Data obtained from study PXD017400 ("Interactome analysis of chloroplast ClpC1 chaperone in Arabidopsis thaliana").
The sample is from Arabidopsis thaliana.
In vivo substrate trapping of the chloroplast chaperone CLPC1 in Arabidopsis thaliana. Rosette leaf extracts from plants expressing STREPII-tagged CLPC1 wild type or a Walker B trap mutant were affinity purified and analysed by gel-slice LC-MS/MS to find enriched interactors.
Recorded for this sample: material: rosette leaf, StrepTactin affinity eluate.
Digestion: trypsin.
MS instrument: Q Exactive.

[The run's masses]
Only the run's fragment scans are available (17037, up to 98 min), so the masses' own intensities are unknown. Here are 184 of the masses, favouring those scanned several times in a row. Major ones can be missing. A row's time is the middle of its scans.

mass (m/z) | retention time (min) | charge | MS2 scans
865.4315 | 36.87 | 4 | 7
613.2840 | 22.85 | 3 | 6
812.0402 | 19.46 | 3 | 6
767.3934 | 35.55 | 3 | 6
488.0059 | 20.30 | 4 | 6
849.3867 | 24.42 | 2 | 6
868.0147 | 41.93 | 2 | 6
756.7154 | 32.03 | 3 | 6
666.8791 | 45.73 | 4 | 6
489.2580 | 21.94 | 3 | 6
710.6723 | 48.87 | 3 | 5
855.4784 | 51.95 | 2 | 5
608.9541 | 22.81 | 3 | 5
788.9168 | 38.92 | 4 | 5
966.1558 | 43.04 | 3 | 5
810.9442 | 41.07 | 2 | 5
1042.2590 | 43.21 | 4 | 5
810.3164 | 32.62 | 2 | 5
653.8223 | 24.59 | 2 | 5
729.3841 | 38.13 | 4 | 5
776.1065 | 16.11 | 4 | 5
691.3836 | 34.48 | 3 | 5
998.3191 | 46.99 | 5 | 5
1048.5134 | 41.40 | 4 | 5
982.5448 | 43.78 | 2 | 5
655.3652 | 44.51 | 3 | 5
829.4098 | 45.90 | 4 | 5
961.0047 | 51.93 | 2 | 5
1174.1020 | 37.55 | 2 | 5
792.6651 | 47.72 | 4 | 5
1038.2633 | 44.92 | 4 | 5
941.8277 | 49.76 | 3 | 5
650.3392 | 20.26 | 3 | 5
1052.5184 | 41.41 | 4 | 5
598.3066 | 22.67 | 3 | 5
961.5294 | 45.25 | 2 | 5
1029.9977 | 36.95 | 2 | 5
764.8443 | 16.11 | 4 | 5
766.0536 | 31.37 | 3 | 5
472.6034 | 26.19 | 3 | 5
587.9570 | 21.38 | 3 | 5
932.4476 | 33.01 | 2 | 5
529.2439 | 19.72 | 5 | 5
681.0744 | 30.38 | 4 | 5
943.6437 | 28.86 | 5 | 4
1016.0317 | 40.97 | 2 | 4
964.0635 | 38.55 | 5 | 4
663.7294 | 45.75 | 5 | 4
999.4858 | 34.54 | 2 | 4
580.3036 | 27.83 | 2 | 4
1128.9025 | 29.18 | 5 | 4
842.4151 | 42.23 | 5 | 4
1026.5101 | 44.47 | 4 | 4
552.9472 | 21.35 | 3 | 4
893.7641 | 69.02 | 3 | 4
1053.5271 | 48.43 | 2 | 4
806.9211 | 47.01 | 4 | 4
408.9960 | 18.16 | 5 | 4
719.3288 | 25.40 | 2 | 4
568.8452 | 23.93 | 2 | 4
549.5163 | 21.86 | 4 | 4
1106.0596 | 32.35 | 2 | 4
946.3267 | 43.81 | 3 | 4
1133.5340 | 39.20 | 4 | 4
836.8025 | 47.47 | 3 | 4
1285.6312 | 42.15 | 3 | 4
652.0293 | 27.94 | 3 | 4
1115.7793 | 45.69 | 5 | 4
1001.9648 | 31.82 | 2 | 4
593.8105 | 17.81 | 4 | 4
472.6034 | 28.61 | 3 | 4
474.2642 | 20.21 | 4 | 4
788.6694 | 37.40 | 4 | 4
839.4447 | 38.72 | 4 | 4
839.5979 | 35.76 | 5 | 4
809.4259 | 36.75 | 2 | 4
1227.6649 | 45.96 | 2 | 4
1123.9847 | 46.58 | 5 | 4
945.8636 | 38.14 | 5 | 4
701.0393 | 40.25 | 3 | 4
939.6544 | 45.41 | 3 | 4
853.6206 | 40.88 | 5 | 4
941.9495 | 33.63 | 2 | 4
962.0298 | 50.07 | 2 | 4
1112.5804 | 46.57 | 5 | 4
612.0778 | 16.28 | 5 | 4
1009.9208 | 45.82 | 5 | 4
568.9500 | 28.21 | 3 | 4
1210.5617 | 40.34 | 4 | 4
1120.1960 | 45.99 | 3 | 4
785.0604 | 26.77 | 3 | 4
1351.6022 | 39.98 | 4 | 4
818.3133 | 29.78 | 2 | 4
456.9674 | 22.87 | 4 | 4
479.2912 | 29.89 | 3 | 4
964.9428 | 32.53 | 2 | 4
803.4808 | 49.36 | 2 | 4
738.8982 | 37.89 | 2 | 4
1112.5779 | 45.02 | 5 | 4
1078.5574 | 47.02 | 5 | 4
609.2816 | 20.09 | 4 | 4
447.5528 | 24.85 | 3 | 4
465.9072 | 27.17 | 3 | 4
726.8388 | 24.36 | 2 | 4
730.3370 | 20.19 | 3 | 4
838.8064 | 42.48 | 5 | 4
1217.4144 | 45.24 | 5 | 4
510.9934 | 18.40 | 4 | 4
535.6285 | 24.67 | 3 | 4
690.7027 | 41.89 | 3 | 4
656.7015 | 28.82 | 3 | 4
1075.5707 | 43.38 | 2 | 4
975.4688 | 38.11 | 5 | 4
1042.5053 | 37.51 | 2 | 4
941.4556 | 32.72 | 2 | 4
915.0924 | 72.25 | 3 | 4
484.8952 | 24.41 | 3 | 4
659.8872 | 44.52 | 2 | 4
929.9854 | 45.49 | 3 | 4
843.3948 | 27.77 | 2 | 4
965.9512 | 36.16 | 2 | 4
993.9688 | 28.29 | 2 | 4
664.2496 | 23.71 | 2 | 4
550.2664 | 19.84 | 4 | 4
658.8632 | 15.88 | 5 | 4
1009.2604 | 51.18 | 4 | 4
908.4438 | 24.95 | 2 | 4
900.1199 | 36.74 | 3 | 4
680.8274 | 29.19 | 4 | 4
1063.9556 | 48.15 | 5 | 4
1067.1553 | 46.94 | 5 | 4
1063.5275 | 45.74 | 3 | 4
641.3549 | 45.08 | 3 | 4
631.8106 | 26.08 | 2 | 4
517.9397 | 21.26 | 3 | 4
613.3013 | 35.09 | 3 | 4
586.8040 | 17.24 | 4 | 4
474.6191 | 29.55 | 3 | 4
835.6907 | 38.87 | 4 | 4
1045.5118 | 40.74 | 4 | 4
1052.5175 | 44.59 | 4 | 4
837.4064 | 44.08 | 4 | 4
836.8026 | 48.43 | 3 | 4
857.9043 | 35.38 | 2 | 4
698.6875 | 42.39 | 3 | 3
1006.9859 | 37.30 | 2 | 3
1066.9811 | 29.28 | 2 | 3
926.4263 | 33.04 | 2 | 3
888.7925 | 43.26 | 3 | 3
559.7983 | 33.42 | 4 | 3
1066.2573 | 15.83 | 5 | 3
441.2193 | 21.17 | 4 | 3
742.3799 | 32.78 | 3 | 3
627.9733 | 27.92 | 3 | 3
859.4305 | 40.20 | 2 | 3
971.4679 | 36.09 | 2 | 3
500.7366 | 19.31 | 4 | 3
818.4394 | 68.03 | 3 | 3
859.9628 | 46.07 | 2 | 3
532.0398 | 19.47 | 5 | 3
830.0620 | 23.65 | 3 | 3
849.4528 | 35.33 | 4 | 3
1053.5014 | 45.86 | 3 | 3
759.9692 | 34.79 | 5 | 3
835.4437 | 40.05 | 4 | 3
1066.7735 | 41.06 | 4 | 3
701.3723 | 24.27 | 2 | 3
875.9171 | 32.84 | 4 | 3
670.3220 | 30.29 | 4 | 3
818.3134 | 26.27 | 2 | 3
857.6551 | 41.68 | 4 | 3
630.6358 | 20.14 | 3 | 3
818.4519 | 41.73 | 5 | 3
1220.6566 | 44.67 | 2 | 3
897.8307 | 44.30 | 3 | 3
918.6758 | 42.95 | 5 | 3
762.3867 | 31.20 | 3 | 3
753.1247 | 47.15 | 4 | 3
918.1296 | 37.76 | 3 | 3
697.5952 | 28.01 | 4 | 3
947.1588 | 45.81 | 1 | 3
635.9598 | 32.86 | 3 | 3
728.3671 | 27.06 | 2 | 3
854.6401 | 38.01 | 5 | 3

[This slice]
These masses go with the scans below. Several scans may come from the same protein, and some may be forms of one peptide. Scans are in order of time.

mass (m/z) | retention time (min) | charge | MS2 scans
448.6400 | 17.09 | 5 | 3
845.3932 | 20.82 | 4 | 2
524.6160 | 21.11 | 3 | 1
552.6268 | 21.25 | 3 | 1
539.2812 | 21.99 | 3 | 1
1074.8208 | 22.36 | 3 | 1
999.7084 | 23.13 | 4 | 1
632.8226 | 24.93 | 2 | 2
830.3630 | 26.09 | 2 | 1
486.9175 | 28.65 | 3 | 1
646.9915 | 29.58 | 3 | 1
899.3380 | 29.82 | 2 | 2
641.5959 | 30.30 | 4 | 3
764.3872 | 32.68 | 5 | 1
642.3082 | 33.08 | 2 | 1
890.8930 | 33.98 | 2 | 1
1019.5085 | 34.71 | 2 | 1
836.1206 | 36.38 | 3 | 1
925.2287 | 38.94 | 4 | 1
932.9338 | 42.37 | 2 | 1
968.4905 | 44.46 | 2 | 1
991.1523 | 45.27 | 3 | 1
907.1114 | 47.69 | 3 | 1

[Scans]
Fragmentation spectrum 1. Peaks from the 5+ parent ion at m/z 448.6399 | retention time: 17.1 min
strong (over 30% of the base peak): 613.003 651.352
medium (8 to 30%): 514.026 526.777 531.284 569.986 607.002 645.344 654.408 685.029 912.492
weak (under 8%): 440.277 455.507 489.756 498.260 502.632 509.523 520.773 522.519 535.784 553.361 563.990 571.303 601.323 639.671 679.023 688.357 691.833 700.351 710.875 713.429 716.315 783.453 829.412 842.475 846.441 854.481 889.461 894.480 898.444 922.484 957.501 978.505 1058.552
Plausible peptides: unassigned

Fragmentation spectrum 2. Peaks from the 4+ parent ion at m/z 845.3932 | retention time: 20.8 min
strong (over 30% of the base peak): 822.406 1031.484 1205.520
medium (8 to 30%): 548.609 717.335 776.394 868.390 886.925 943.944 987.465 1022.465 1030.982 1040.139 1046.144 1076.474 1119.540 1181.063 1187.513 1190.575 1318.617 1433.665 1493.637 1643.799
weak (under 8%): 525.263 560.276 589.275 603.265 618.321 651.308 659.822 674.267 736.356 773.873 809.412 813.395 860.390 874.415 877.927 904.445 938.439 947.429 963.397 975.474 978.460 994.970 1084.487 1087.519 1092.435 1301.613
Plausible peptides: {"IETSTGKDDEEISSNEPIDQASGAQGTGEEKR": 0.99}
From: Nucleolin (At1g65090, F4I9U3)
Matched peaks: 618.321 (y5); 776.394 (y7); 904.445 (y8); 975.474 (y9); 1119.540 (y11); 560.276 (y11^2+); 1190.575 (y12); 659.822 (y13^2+); 1433.665 (y14); 717.335 (y14^2+); 773.873 (y15^2+); 1643.799 (y16); 822.406 (y16^2+); 548.609 (y16^3+); 886.925 (y17^2+); 943.944 (y18^2+); 987.465 (y19^2+); 1030.982 (y20^2+); 1087.519 (y21^2+); 1046.144 (y30^3+); 589.275 (b6); 947.429 (b9); 1076.474 (b10); 1205.520 (b11); 603.265 (b11^2+); 1318.617 (b12); 868.390 (b16^2+); 1301.613 (y13-NH3); 651.308 (y13-NH3^2+); 813.395 (y16-H2O^2+); 877.927 (y17-H2O^2+); 978.460 (y19-H2O^2+); 1187.513 (b11-H2O); 1022.465 (b19-NH3^2+); 1031.484 (y20^2+ isotope)

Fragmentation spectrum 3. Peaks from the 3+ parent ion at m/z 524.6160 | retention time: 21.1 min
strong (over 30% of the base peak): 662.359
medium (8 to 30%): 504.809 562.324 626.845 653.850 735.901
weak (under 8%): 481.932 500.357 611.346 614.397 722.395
Plausible peptides: {"TFAEDRTHNLIVR": 0.99}
From: 26S proteasome non-ATPase regulatory subunit 3 homolog B (RPN3B, Q9LQR8)
Matched peaks: 500.357 (y4); 614.397 (y5); 504.809 (y8^2+); 562.324 (y9^2+); 626.845 (y10^2+); 662.359 (y11^2+); 735.901 (y12^2+); 653.850 (y11-NH3^2+)

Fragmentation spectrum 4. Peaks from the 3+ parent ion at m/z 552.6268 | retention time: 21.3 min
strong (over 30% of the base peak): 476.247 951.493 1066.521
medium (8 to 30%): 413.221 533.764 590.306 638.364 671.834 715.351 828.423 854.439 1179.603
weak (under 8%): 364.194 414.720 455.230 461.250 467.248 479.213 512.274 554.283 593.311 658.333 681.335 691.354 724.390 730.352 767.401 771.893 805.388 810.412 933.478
Plausible peptides: {"ILSYLDPSEPKHEK": 0.99}
From: Allene oxide synthase, chloroplastic (CYP74A, Q96242)
Matched peaks: 413.221 (y3); 638.364 (y5); 767.401 (y6); 854.439 (y7); 951.493 (y8); 476.247 (y8^2+); 1066.521 (y9); 533.764 (y9^2+); 1179.603 (y10); 590.306 (y10^2+); 671.834 (y11^2+); 715.351 (y12^2+); 771.893 (y13^2+); 933.478 (y8-H2O); 467.248 (y8-H2O^2+); 479.213 (internal SYLD)

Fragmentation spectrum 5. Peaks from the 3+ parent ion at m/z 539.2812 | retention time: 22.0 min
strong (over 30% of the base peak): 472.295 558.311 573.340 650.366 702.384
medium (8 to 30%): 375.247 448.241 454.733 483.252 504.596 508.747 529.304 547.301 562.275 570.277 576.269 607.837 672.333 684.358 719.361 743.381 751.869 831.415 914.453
Plausible peptides: {"LDKLGEEEETPSIR": 0.90}
From: Thiohydroximate-O-sulfate sulfur/sulfate-lyase (nitrile-forming) NSP2 (NSP2, O49326)
Matched peaks: 472.295 (y4); 573.340 (y5); 702.384 (y6); 831.415 (y7); 751.869 (y13^2+); 914.453 (b8); 684.358 (y6-H2O)

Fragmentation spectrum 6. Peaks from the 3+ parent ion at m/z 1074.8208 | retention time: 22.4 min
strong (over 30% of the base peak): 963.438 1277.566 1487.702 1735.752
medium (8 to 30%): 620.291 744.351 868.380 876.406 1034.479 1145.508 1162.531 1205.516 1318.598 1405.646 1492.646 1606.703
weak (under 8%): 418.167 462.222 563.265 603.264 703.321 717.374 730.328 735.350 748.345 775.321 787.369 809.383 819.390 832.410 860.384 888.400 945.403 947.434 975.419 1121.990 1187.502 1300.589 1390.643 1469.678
Relative to scan 2, this peptide measures about 156.10 Da lighter. The peaks in common include that scan's b9, b11, b11^2+, b12 and b16^2+. Moved by the same mass: that scan's y5 to 462.222 (y4 here), y7 to 620.291 (y6 here), y8 to 748.345 (y7 here), y9 to 819.390 (y8 here), y11 to 963.438 (y10 here).
Plausible peptides: {"IETSTGKDDEEISSNEPIDQASGAQGTGEEK": 0.99}
From: Nucleolin (At1g65090, F4I9U3)
Matched peaks: 462.222 (y4); 563.265 (y5); 620.291 (y6); 748.345 (y7); 819.390 (y8); 876.406 (y9); 963.438 (y10); 1034.479 (y11); 1162.531 (y12); 1277.566 (y13); 1390.643 (y14); 1487.702 (y15); 744.351 (y15^2+); 717.374 (b7); 832.410 (b8); 947.434 (b9); 1205.516 (b11); 603.264 (b11^2+); 1318.598 (b12); 1405.646 (b13); 703.321 (b13^2+); 1492.646 (b14); 1606.703 (b15); 1735.752 (b16); 868.380 (b16^2+); 730.328 (y7-H2O); 1145.508 (y12-NH3); 1469.678 (y15-H2O); 735.350 (y15-H2O^2+); 1187.502 (b11-H2O); 1300.589 (b12-H2O); 1121.990 (b21-NH3^2+)

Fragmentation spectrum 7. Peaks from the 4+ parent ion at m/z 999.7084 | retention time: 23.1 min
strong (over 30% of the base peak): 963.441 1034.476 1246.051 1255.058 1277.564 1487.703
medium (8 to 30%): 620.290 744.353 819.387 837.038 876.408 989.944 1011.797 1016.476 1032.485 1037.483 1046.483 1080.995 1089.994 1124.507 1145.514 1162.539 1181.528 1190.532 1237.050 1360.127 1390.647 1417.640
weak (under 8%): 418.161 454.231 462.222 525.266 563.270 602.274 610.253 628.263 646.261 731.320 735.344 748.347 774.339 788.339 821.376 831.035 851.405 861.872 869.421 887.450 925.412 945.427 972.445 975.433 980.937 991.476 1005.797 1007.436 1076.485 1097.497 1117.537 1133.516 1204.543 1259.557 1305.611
Compared with scan 6, this peptide measures about 773.36 Da heavier. Recurring here: scan 6's y9, y10, y11, y12, y13, y14, y15 and y15^2+. Moved by the same mass, divided by the ion's charge: that scan's b11^2+ to 989.944 (b19^2+ here), b13^2+ to 1089.994 (b21^2+ here), b16^2+ to 1255.058 (b24^2+ here).
Plausible peptides: {"EGETGATKIETSTGKDDEEISSNEPIDQASGAQGTGEEK": 0.99}
From: Nucleolin (At1g65090, F4I9U3)
Matched peaks: 462.222 (y4); 563.270 (y5); 620.290 (y6); 748.347 (y7); 819.387 (y8); 876.408 (y9); 963.441 (y10); 1034.476 (y11); 1162.539 (y12); 1277.564 (y13); 1390.647 (y14); 1487.703 (y15); 744.353 (y15^2+); 646.261 (b7); 887.450 (b9); 1117.537 (b11); 1305.611 (b13); 925.412 (b18^2+); 989.944 (b19^2+); 1046.483 (b20^2+); 1089.994 (b21^2+); 1133.516 (b22^2+); 1190.532 (b23^2+); 1255.058 (b24^2+); 837.038 (b24^3+); 1360.127 (b26^2+); 1417.640 (b27^2+); 945.427 (b27^3+); 1011.797 (b29^3+); 602.274 (y6-H2O); 731.320 (y7-NH3); 1145.514 (y12-NH3); 1259.557 (y13-H2O); 735.344 (y15-H2O^2+); 628.263 (b7-H2O); 980.937 (b19-H2O^2+); 1037.483 (b20-H2O^2+); 1080.995 (b21-H2O^2+); 1124.507 (b22-H2O^2+); 1181.528 (b23-H2O^2+); 1246.051 (b24-H2O^2+); 454.231 (internal NEPI); 525.266 (internal PIDQA)

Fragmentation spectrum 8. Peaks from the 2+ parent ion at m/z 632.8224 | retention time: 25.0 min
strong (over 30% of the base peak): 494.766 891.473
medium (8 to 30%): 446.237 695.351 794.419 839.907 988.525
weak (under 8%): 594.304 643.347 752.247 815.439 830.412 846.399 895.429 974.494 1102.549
Plausible peptides: {"FEPPVTAQYGR": 0.99}
From: Allene oxide synthase, chloroplastic (CYP74A, Q96242)
Matched peaks: 594.304 (y5); 695.351 (y6); 794.419 (y7); 891.473 (y8); 446.237 (y8^2+); 988.525 (y9); 494.766 (y9^2+)

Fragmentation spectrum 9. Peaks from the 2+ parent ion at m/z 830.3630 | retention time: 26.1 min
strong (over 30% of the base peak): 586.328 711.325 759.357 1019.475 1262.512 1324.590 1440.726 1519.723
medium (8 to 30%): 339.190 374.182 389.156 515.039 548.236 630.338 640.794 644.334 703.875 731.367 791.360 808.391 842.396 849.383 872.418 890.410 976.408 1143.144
Plausible peptides: unidentified

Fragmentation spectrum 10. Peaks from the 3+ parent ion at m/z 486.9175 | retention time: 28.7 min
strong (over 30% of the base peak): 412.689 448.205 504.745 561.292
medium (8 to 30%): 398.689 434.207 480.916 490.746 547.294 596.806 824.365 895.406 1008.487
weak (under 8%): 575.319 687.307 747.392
Plausible peptides: {"DGQTREHALLAFT": 0.99}
From: Elongation factor 1-alpha 1 (A1, P0DH99)
Matched peaks: 687.307 (b6); 824.365 (b7); 412.689 (b7^2+); 895.406 (b8); 448.205 (b8^2+); 1008.487 (b9); 504.745 (b9^2+); 561.292 (b10^2+); 596.806 (b11^2+); 480.916 (parent-H2O^3+)

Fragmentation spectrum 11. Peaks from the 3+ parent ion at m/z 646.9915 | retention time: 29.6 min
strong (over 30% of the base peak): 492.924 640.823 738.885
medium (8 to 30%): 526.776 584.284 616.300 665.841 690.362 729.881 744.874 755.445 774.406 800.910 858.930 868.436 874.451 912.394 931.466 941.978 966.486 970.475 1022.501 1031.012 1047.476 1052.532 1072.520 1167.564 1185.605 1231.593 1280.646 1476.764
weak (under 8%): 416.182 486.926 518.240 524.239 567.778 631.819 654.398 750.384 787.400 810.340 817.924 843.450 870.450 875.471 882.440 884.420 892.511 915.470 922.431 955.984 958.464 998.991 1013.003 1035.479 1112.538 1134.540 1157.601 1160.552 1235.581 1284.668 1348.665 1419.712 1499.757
Plausible peptides: {"GNGYAPVLDC[Carbamidomethyl]HTSHIAVK": 0.99}
From: Elongation factor 1-alpha 1 (A1, P0DH99)
Matched peaks: 654.398 (y6); 755.445 (y7); 892.511 (y8); 1052.532 (y9); 526.776 (y9^2+); 1167.564 (y10); 584.284 (y10^2+); 1280.646 (y11); 640.823 (y11^2+); 690.362 (y12^2+); 1476.764 (y13); 738.885 (y13^2+); 774.406 (y14^2+); 1047.476 (b10); 875.471 (y8-NH3); 631.819 (y11-H2O^2+); 729.881 (y13-H2O^2+)

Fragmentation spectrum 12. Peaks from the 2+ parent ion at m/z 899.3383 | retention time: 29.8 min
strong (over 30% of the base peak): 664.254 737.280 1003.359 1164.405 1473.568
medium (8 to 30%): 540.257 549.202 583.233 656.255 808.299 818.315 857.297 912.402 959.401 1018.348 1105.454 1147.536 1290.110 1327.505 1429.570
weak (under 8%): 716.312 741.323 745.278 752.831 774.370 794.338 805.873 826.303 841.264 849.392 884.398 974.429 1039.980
Plausible peptides: not identified

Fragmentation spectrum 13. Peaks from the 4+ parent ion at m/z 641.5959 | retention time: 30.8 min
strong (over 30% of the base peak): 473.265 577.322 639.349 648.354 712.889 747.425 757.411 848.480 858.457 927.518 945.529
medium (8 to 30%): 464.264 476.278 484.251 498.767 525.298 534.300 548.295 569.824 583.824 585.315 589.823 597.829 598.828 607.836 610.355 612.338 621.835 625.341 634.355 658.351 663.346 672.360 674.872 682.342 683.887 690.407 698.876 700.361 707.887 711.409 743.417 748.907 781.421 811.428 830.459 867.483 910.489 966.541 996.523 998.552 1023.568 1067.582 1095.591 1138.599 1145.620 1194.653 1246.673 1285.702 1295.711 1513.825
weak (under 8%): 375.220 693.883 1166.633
Plausible peptides: no confident match

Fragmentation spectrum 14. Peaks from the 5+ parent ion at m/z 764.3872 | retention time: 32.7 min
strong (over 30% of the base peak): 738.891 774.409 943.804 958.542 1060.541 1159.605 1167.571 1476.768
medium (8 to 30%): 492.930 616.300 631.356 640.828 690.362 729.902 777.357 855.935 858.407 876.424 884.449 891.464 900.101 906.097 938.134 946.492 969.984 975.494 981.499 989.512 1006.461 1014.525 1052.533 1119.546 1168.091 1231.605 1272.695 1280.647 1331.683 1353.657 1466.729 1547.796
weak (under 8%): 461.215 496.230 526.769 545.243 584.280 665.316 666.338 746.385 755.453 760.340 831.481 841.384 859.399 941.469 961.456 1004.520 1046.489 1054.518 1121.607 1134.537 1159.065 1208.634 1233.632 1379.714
Relative to scan 11, this peptide measures about 1878.95 Da heavier. The peaks in common include that scan's y10, y10^2+, y11, y11^2+, y12^2+, y13, y13^2+ and y14^2+.
Plausible peptides: {"GAANFTSQVIIMNHPGQIGNGYAPVLDC[Carbamidomethyl]HTSHIAVK": 0.99}
From: Elongation factor 1-alpha 1 (A1, P0DH99)
Matched peaks: 755.453 (y7); 1052.533 (y9); 526.769 (y9^2+); 1167.571 (y10); 584.280 (y10^2+); 1280.647 (y11); 640.828 (y11^2+); 1379.714 (y12); 690.362 (y12^2+); 1476.768 (y13); 738.891 (y13^2+); 492.930 (y13^3+); 1547.796 (y14); 774.409 (y14^2+); 855.935 (y15^2+); 884.449 (y16^2+); 941.469 (y17^2+); 969.984 (y18^2+); 746.385 (y21^3+); 906.097 (y25^3+); 943.804 (y26^3+); 981.499 (y27^3+); 1014.525 (y28^3+); 461.215 (b5); 777.357 (b8); 876.424 (b9); 989.512 (b10); 1233.632 (b12); 1054.518 (b21^2+); 961.456 (y18-NH3^2+); 1159.065 (y22-NH3^2+); 545.243 (b6-NH3); 760.340 (b8-NH3); 858.407 (b9-H2O); 859.399 (b9-NH3); 1466.729 (b14-H2O)

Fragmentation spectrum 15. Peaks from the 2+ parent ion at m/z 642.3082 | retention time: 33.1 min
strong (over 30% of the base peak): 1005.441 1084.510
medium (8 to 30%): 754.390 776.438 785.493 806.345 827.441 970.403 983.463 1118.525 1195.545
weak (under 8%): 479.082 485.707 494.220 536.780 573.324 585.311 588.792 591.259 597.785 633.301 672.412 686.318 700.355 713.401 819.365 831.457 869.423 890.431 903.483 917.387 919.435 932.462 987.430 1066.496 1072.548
Plausible peptides: {"AQTNDRFGDLF": 0.99}
From: Thiohydroximate-O-sulfate sulfur/sulfate-lyase (nitrile-forming) NSP2 (NSP2, O49326)
Matched peaks: 754.390 (y6); 869.423 (y7); 983.463 (y8); 1084.510 (y9); 686.318 (b6); 1005.441 (b9); 1118.525 (b10); 1066.496 (y9-H2O); 1195.545 (y10-NH3); 597.785 (y10-H2O^2+); 987.430 (b9-H2O); 494.220 (b9-H2O^2+); 633.301 (parent-H2O^2+)

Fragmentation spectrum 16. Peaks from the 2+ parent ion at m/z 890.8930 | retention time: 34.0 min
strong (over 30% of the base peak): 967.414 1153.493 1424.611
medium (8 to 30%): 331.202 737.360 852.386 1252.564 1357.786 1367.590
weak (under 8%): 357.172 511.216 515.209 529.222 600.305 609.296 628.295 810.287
Plausible peptides: {"GGEIGDVWDDGAYDGVR": 0.99}
From: Thiohydroximate-O-sulfate sulfur/sulfate-lyase (nitrile-forming) NSP2 (NSP2, O49326)
Matched peaks: 609.296 (y5); 737.360 (y7); 852.386 (y8); 967.414 (y9); 1153.493 (y10); 1252.564 (y11); 1367.590 (y12); 1424.611 (y13); 529.222 (b6); 628.295 (b7); 511.216 (b6-H2O)

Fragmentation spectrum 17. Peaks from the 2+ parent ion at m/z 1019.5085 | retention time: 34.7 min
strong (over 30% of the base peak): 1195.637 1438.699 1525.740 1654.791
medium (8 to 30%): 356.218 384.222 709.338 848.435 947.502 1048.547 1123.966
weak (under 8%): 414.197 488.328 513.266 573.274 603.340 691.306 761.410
Plausible peptides: {"VANVESGGEFTVSSADDILK": 0.90}
From: Peroxiredoxin-2B (PRXIIB, Q9XEX2)
Matched peaks: 603.340 (y5); 761.410 (y7); 848.435 (y8); 947.502 (y9); 1048.547 (y10); 1195.637 (y11); 1438.699 (y14); 1525.740 (y15); 1654.791 (y16); 384.222 (b4); 513.266 (b5); 414.197 (internal ANVE)

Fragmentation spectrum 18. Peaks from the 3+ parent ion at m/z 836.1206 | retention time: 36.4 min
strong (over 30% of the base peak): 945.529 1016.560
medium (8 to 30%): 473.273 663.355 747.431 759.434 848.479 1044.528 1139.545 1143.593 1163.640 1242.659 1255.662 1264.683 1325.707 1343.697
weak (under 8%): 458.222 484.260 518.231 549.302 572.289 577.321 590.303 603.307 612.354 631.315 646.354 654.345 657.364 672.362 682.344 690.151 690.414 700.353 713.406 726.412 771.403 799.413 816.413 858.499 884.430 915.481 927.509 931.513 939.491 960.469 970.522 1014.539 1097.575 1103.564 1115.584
Plausible peptides: {"VETGMIKPGMVVTFAPTGLTTEVK": 0.99}
From: Elongation factor 1-alpha 1 (A1, P0DH99)
Matched peaks: 577.321 (y5); 690.414 (y6); 747.431 (y7); 848.479 (y8); 945.529 (y9); 473.273 (y9^2+); 1016.560 (y10); 1163.640 (y11); 1264.683 (y12); 518.231 (b5); 631.315 (b6); 1044.528 (b10); 1143.593 (b11); 1242.659 (b12); 1343.697 (b13); 672.362 (b13^2+); 927.509 (y9-H2O); 1325.707 (b13-H2O); 663.355 (b13-H2O^2+); 484.260 (internal PGMVV)

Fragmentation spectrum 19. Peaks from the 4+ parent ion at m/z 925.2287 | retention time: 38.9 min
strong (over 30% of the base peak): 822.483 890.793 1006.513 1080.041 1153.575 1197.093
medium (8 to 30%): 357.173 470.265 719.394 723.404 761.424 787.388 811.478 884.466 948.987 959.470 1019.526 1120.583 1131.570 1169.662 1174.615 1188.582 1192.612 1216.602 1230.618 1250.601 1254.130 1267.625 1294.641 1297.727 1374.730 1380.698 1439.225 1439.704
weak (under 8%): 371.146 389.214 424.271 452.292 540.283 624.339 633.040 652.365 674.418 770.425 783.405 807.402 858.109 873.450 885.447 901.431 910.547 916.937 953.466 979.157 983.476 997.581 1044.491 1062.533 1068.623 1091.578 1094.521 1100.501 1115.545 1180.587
Plausible peptides: {"APIAVGDVVPDGTISFFDENDQLQTASVHSLAAGKK": 0.99}
From: Peroxiredoxin-2B (PRXIIB, Q9XEX2)
Matched peaks: 674.418 (y7); 811.478 (y8); 910.547 (y9); 997.581 (y10); 1068.623 (y11); 1169.662 (y12); 1297.727 (y13); 884.466 (y17^2+); 948.987 (y18^2+); 1006.513 (y19^2+); 1080.041 (y20^2+); 1153.575 (y21^2+); 1197.093 (y22^2+); 959.470 (y27^3+); 452.292 (b5); 624.339 (b7); 723.404 (b8); 822.483 (b9); 1091.578 (b12); 1192.612 (b13); 761.424 (y15-NH3^2+); 1188.582 (y22-NH3^2+); 1174.615 (b13-H2O); 1374.730 (b15-H2O)

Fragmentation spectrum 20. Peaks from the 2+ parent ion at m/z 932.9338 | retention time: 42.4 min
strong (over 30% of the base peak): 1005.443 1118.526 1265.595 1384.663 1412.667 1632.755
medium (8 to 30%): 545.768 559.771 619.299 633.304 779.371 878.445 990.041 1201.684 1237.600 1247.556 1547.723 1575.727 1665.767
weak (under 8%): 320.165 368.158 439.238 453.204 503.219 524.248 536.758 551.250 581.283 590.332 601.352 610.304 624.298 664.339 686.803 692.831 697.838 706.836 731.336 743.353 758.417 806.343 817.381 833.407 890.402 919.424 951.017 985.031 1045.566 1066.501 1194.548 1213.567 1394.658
Relative to scan 15, this peptide measures about 581.25 Da heavier. Shared peaks include that scan's b9 and b10. Shifted by that mass: scan 15's y9 to 1665.767 (y14 here).
Plausible peptides: {"AQTNDRFGDLFFYGVD": 0.99}
From: Thiohydroximate-O-sulfate sulfur/sulfate-lyase (nitrile-forming) NSP2 (NSP2, O49326)
Matched peaks: 453.204 (y4); 1665.767 (y14); 890.402 (b8); 1005.443 (b9); 503.219 (b9^2+); 1118.526 (b10); 559.771 (b10^2+); 1265.595 (b11); 633.304 (b11^2+); 1412.667 (b12); 706.836 (b12^2+); 1575.727 (b13); 1632.755 (b14); 551.250 (b10-NH3^2+); 624.298 (b11-H2O^2+); 1394.658 (b12-H2O); 697.838 (b12-H2O^2+); 779.371 (b13-H2O^2+); 1237.600 (a11); 1384.663 (a12)

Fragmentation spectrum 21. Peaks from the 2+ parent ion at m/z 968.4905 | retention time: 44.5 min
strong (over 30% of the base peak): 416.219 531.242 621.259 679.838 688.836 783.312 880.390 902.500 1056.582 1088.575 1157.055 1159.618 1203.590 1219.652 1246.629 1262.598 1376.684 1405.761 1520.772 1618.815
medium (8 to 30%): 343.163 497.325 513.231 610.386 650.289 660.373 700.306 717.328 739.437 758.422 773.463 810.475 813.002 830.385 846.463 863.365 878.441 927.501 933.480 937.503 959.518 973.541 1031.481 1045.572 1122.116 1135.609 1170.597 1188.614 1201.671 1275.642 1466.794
Plausible peptides: {"STNLDWYKGPTLLEALD": 0.90}
From: Elongation factor 1-alpha 1 (A1, P0DH99)
Matched peaks: 1056.582 (y10); 1219.652 (y11); 1405.761 (y12); 1520.772 (y13); 416.219 (b4); 531.242 (b5); 717.328 (b6); 880.390 (b7); 1376.684 (b12); 688.836 (b12^2+); 1618.815 (b14); 513.231 (b5-H2O); 700.306 (b6-NH3); 863.365 (b7-NH3); 679.838 (b12-H2O^2+); 343.163 (internal NLD)

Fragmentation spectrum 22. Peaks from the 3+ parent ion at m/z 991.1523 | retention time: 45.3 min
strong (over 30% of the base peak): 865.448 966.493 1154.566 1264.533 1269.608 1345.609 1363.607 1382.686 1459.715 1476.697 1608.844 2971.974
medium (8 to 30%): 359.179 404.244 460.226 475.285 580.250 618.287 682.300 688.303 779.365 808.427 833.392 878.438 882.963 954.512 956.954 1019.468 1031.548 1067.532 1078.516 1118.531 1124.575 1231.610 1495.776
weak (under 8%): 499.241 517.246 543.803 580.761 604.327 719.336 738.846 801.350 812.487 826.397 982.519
Plausible peptides: unassigned

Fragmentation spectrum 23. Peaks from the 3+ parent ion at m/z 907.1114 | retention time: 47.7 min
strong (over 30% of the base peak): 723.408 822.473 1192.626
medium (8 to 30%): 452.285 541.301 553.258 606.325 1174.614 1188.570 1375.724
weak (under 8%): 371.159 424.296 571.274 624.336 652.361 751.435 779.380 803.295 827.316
Against scan 19, the neutral mass is about 978.57 Da lighter. Shared peaks include scan 19's b5, b7, b8, b9 and b13.
Plausible peptides: {"APIAVGDVVPDGTISFFDENDQLQTA": 0.60}
From: Peroxiredoxin-2B (PRXIIB, Q9XEX2), if the peptide is right
Matched peaks: 452.285 (b5); 624.336 (b7); 723.408 (b8); 822.473 (b9); 1192.626 (b13); 606.325 (b7-H2O); 1174.614 (b13-H2O); 424.296 (a5); 371.159 (internal PDGT); 571.274 (internal PDGTIS)

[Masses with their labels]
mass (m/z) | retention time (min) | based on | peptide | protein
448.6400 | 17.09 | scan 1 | no label | -
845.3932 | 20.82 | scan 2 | IETSTGKDDEEISSNEPIDQASGAQGTGEEKR | Nucleolin (F4I9U3)
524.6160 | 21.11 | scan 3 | TFAEDRTHNLIVR | RPN3B
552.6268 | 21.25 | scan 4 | ILSYLDPSEPKHEK | CYP74A
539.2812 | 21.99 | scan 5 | LDKLGEEEETPSIR | NSP2
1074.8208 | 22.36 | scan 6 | IETSTGKDDEEISSNEPIDQASGAQGTGEEK | Nucleolin (F4I9U3)
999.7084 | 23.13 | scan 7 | EGETGATKIETSTGKDDEEISSNEPIDQASGAQGTGEEK | Nucleolin (F4I9U3)
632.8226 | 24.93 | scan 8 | FEPPVTAQYGR | CYP74A
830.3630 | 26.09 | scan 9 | no label | -
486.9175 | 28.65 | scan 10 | DGQTREHALLAFT | A1
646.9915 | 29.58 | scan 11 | GNGYAPVLDC[Carbamidomethyl]HTSHIAVK | A1
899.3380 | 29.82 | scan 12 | no label | -
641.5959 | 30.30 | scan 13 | no label | -
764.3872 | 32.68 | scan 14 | GAANFTSQVIIMNHPGQIGNGYAPVLDC[Carbamidomethyl]HTSHIAVK | A1
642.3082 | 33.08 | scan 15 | AQTNDRFGDLF | NSP2
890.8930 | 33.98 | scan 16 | GGEIGDVWDDGAYDGVR | NSP2
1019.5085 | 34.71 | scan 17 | VANVESGGEFTVSSADDILK | PRXIIB
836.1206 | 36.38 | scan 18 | VETGMIKPGMVVTFAPTGLTTEVK | A1
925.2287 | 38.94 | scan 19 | APIAVGDVVPDGTISFFDENDQLQTASVHSLAAGKK | PRXIIB
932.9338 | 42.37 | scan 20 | AQTNDRFGDLFFYGVD | NSP2
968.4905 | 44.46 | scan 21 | STNLDWYKGPTLLEALD | A1
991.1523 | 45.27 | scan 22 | no label | -
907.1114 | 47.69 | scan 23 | APIAVGDVVPDGTISFFDENDQLQTA (uncertain) | PRXIIB, if the peptide is right

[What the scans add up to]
- Scans 2, 6 and 7: 3 peptides of Nucleolin (At1g65090, F4I9U3). These scans cover residues 192-231 of its 379 residues.
- Scans 4 and 8: 2 peptides of Allene oxide synthase, chloroplastic (CYP74A, Q96242). These scans cover residues 153-166 and 384-394 of its 518 residues.
- Scans 5, 15, 16 and 20: 4 peptides of Thiohydroximate-O-sulfate sulfur/sulfate-lyase (nitrile-forming) NSP2 (NSP2, O49326). These scans cover residues 9-25, 418-431 and 454-469 of its 471 residues.
- Scans 10, 11, 14, 18 and 21: 5 peptides of Elongation factor 1-alpha 1 (A1, P0DH99). These scans cover residues 130-142, 205-221, 255-278 and 324-359 of its 449 residues.
- Scans 17 and 19: 2 peptides of Peroxiredoxin-2B (PRXIIB, Q9XEX2). These scans cover residues 2-37 and 141-160 of its 162 residues. Scan 23 may belong here too.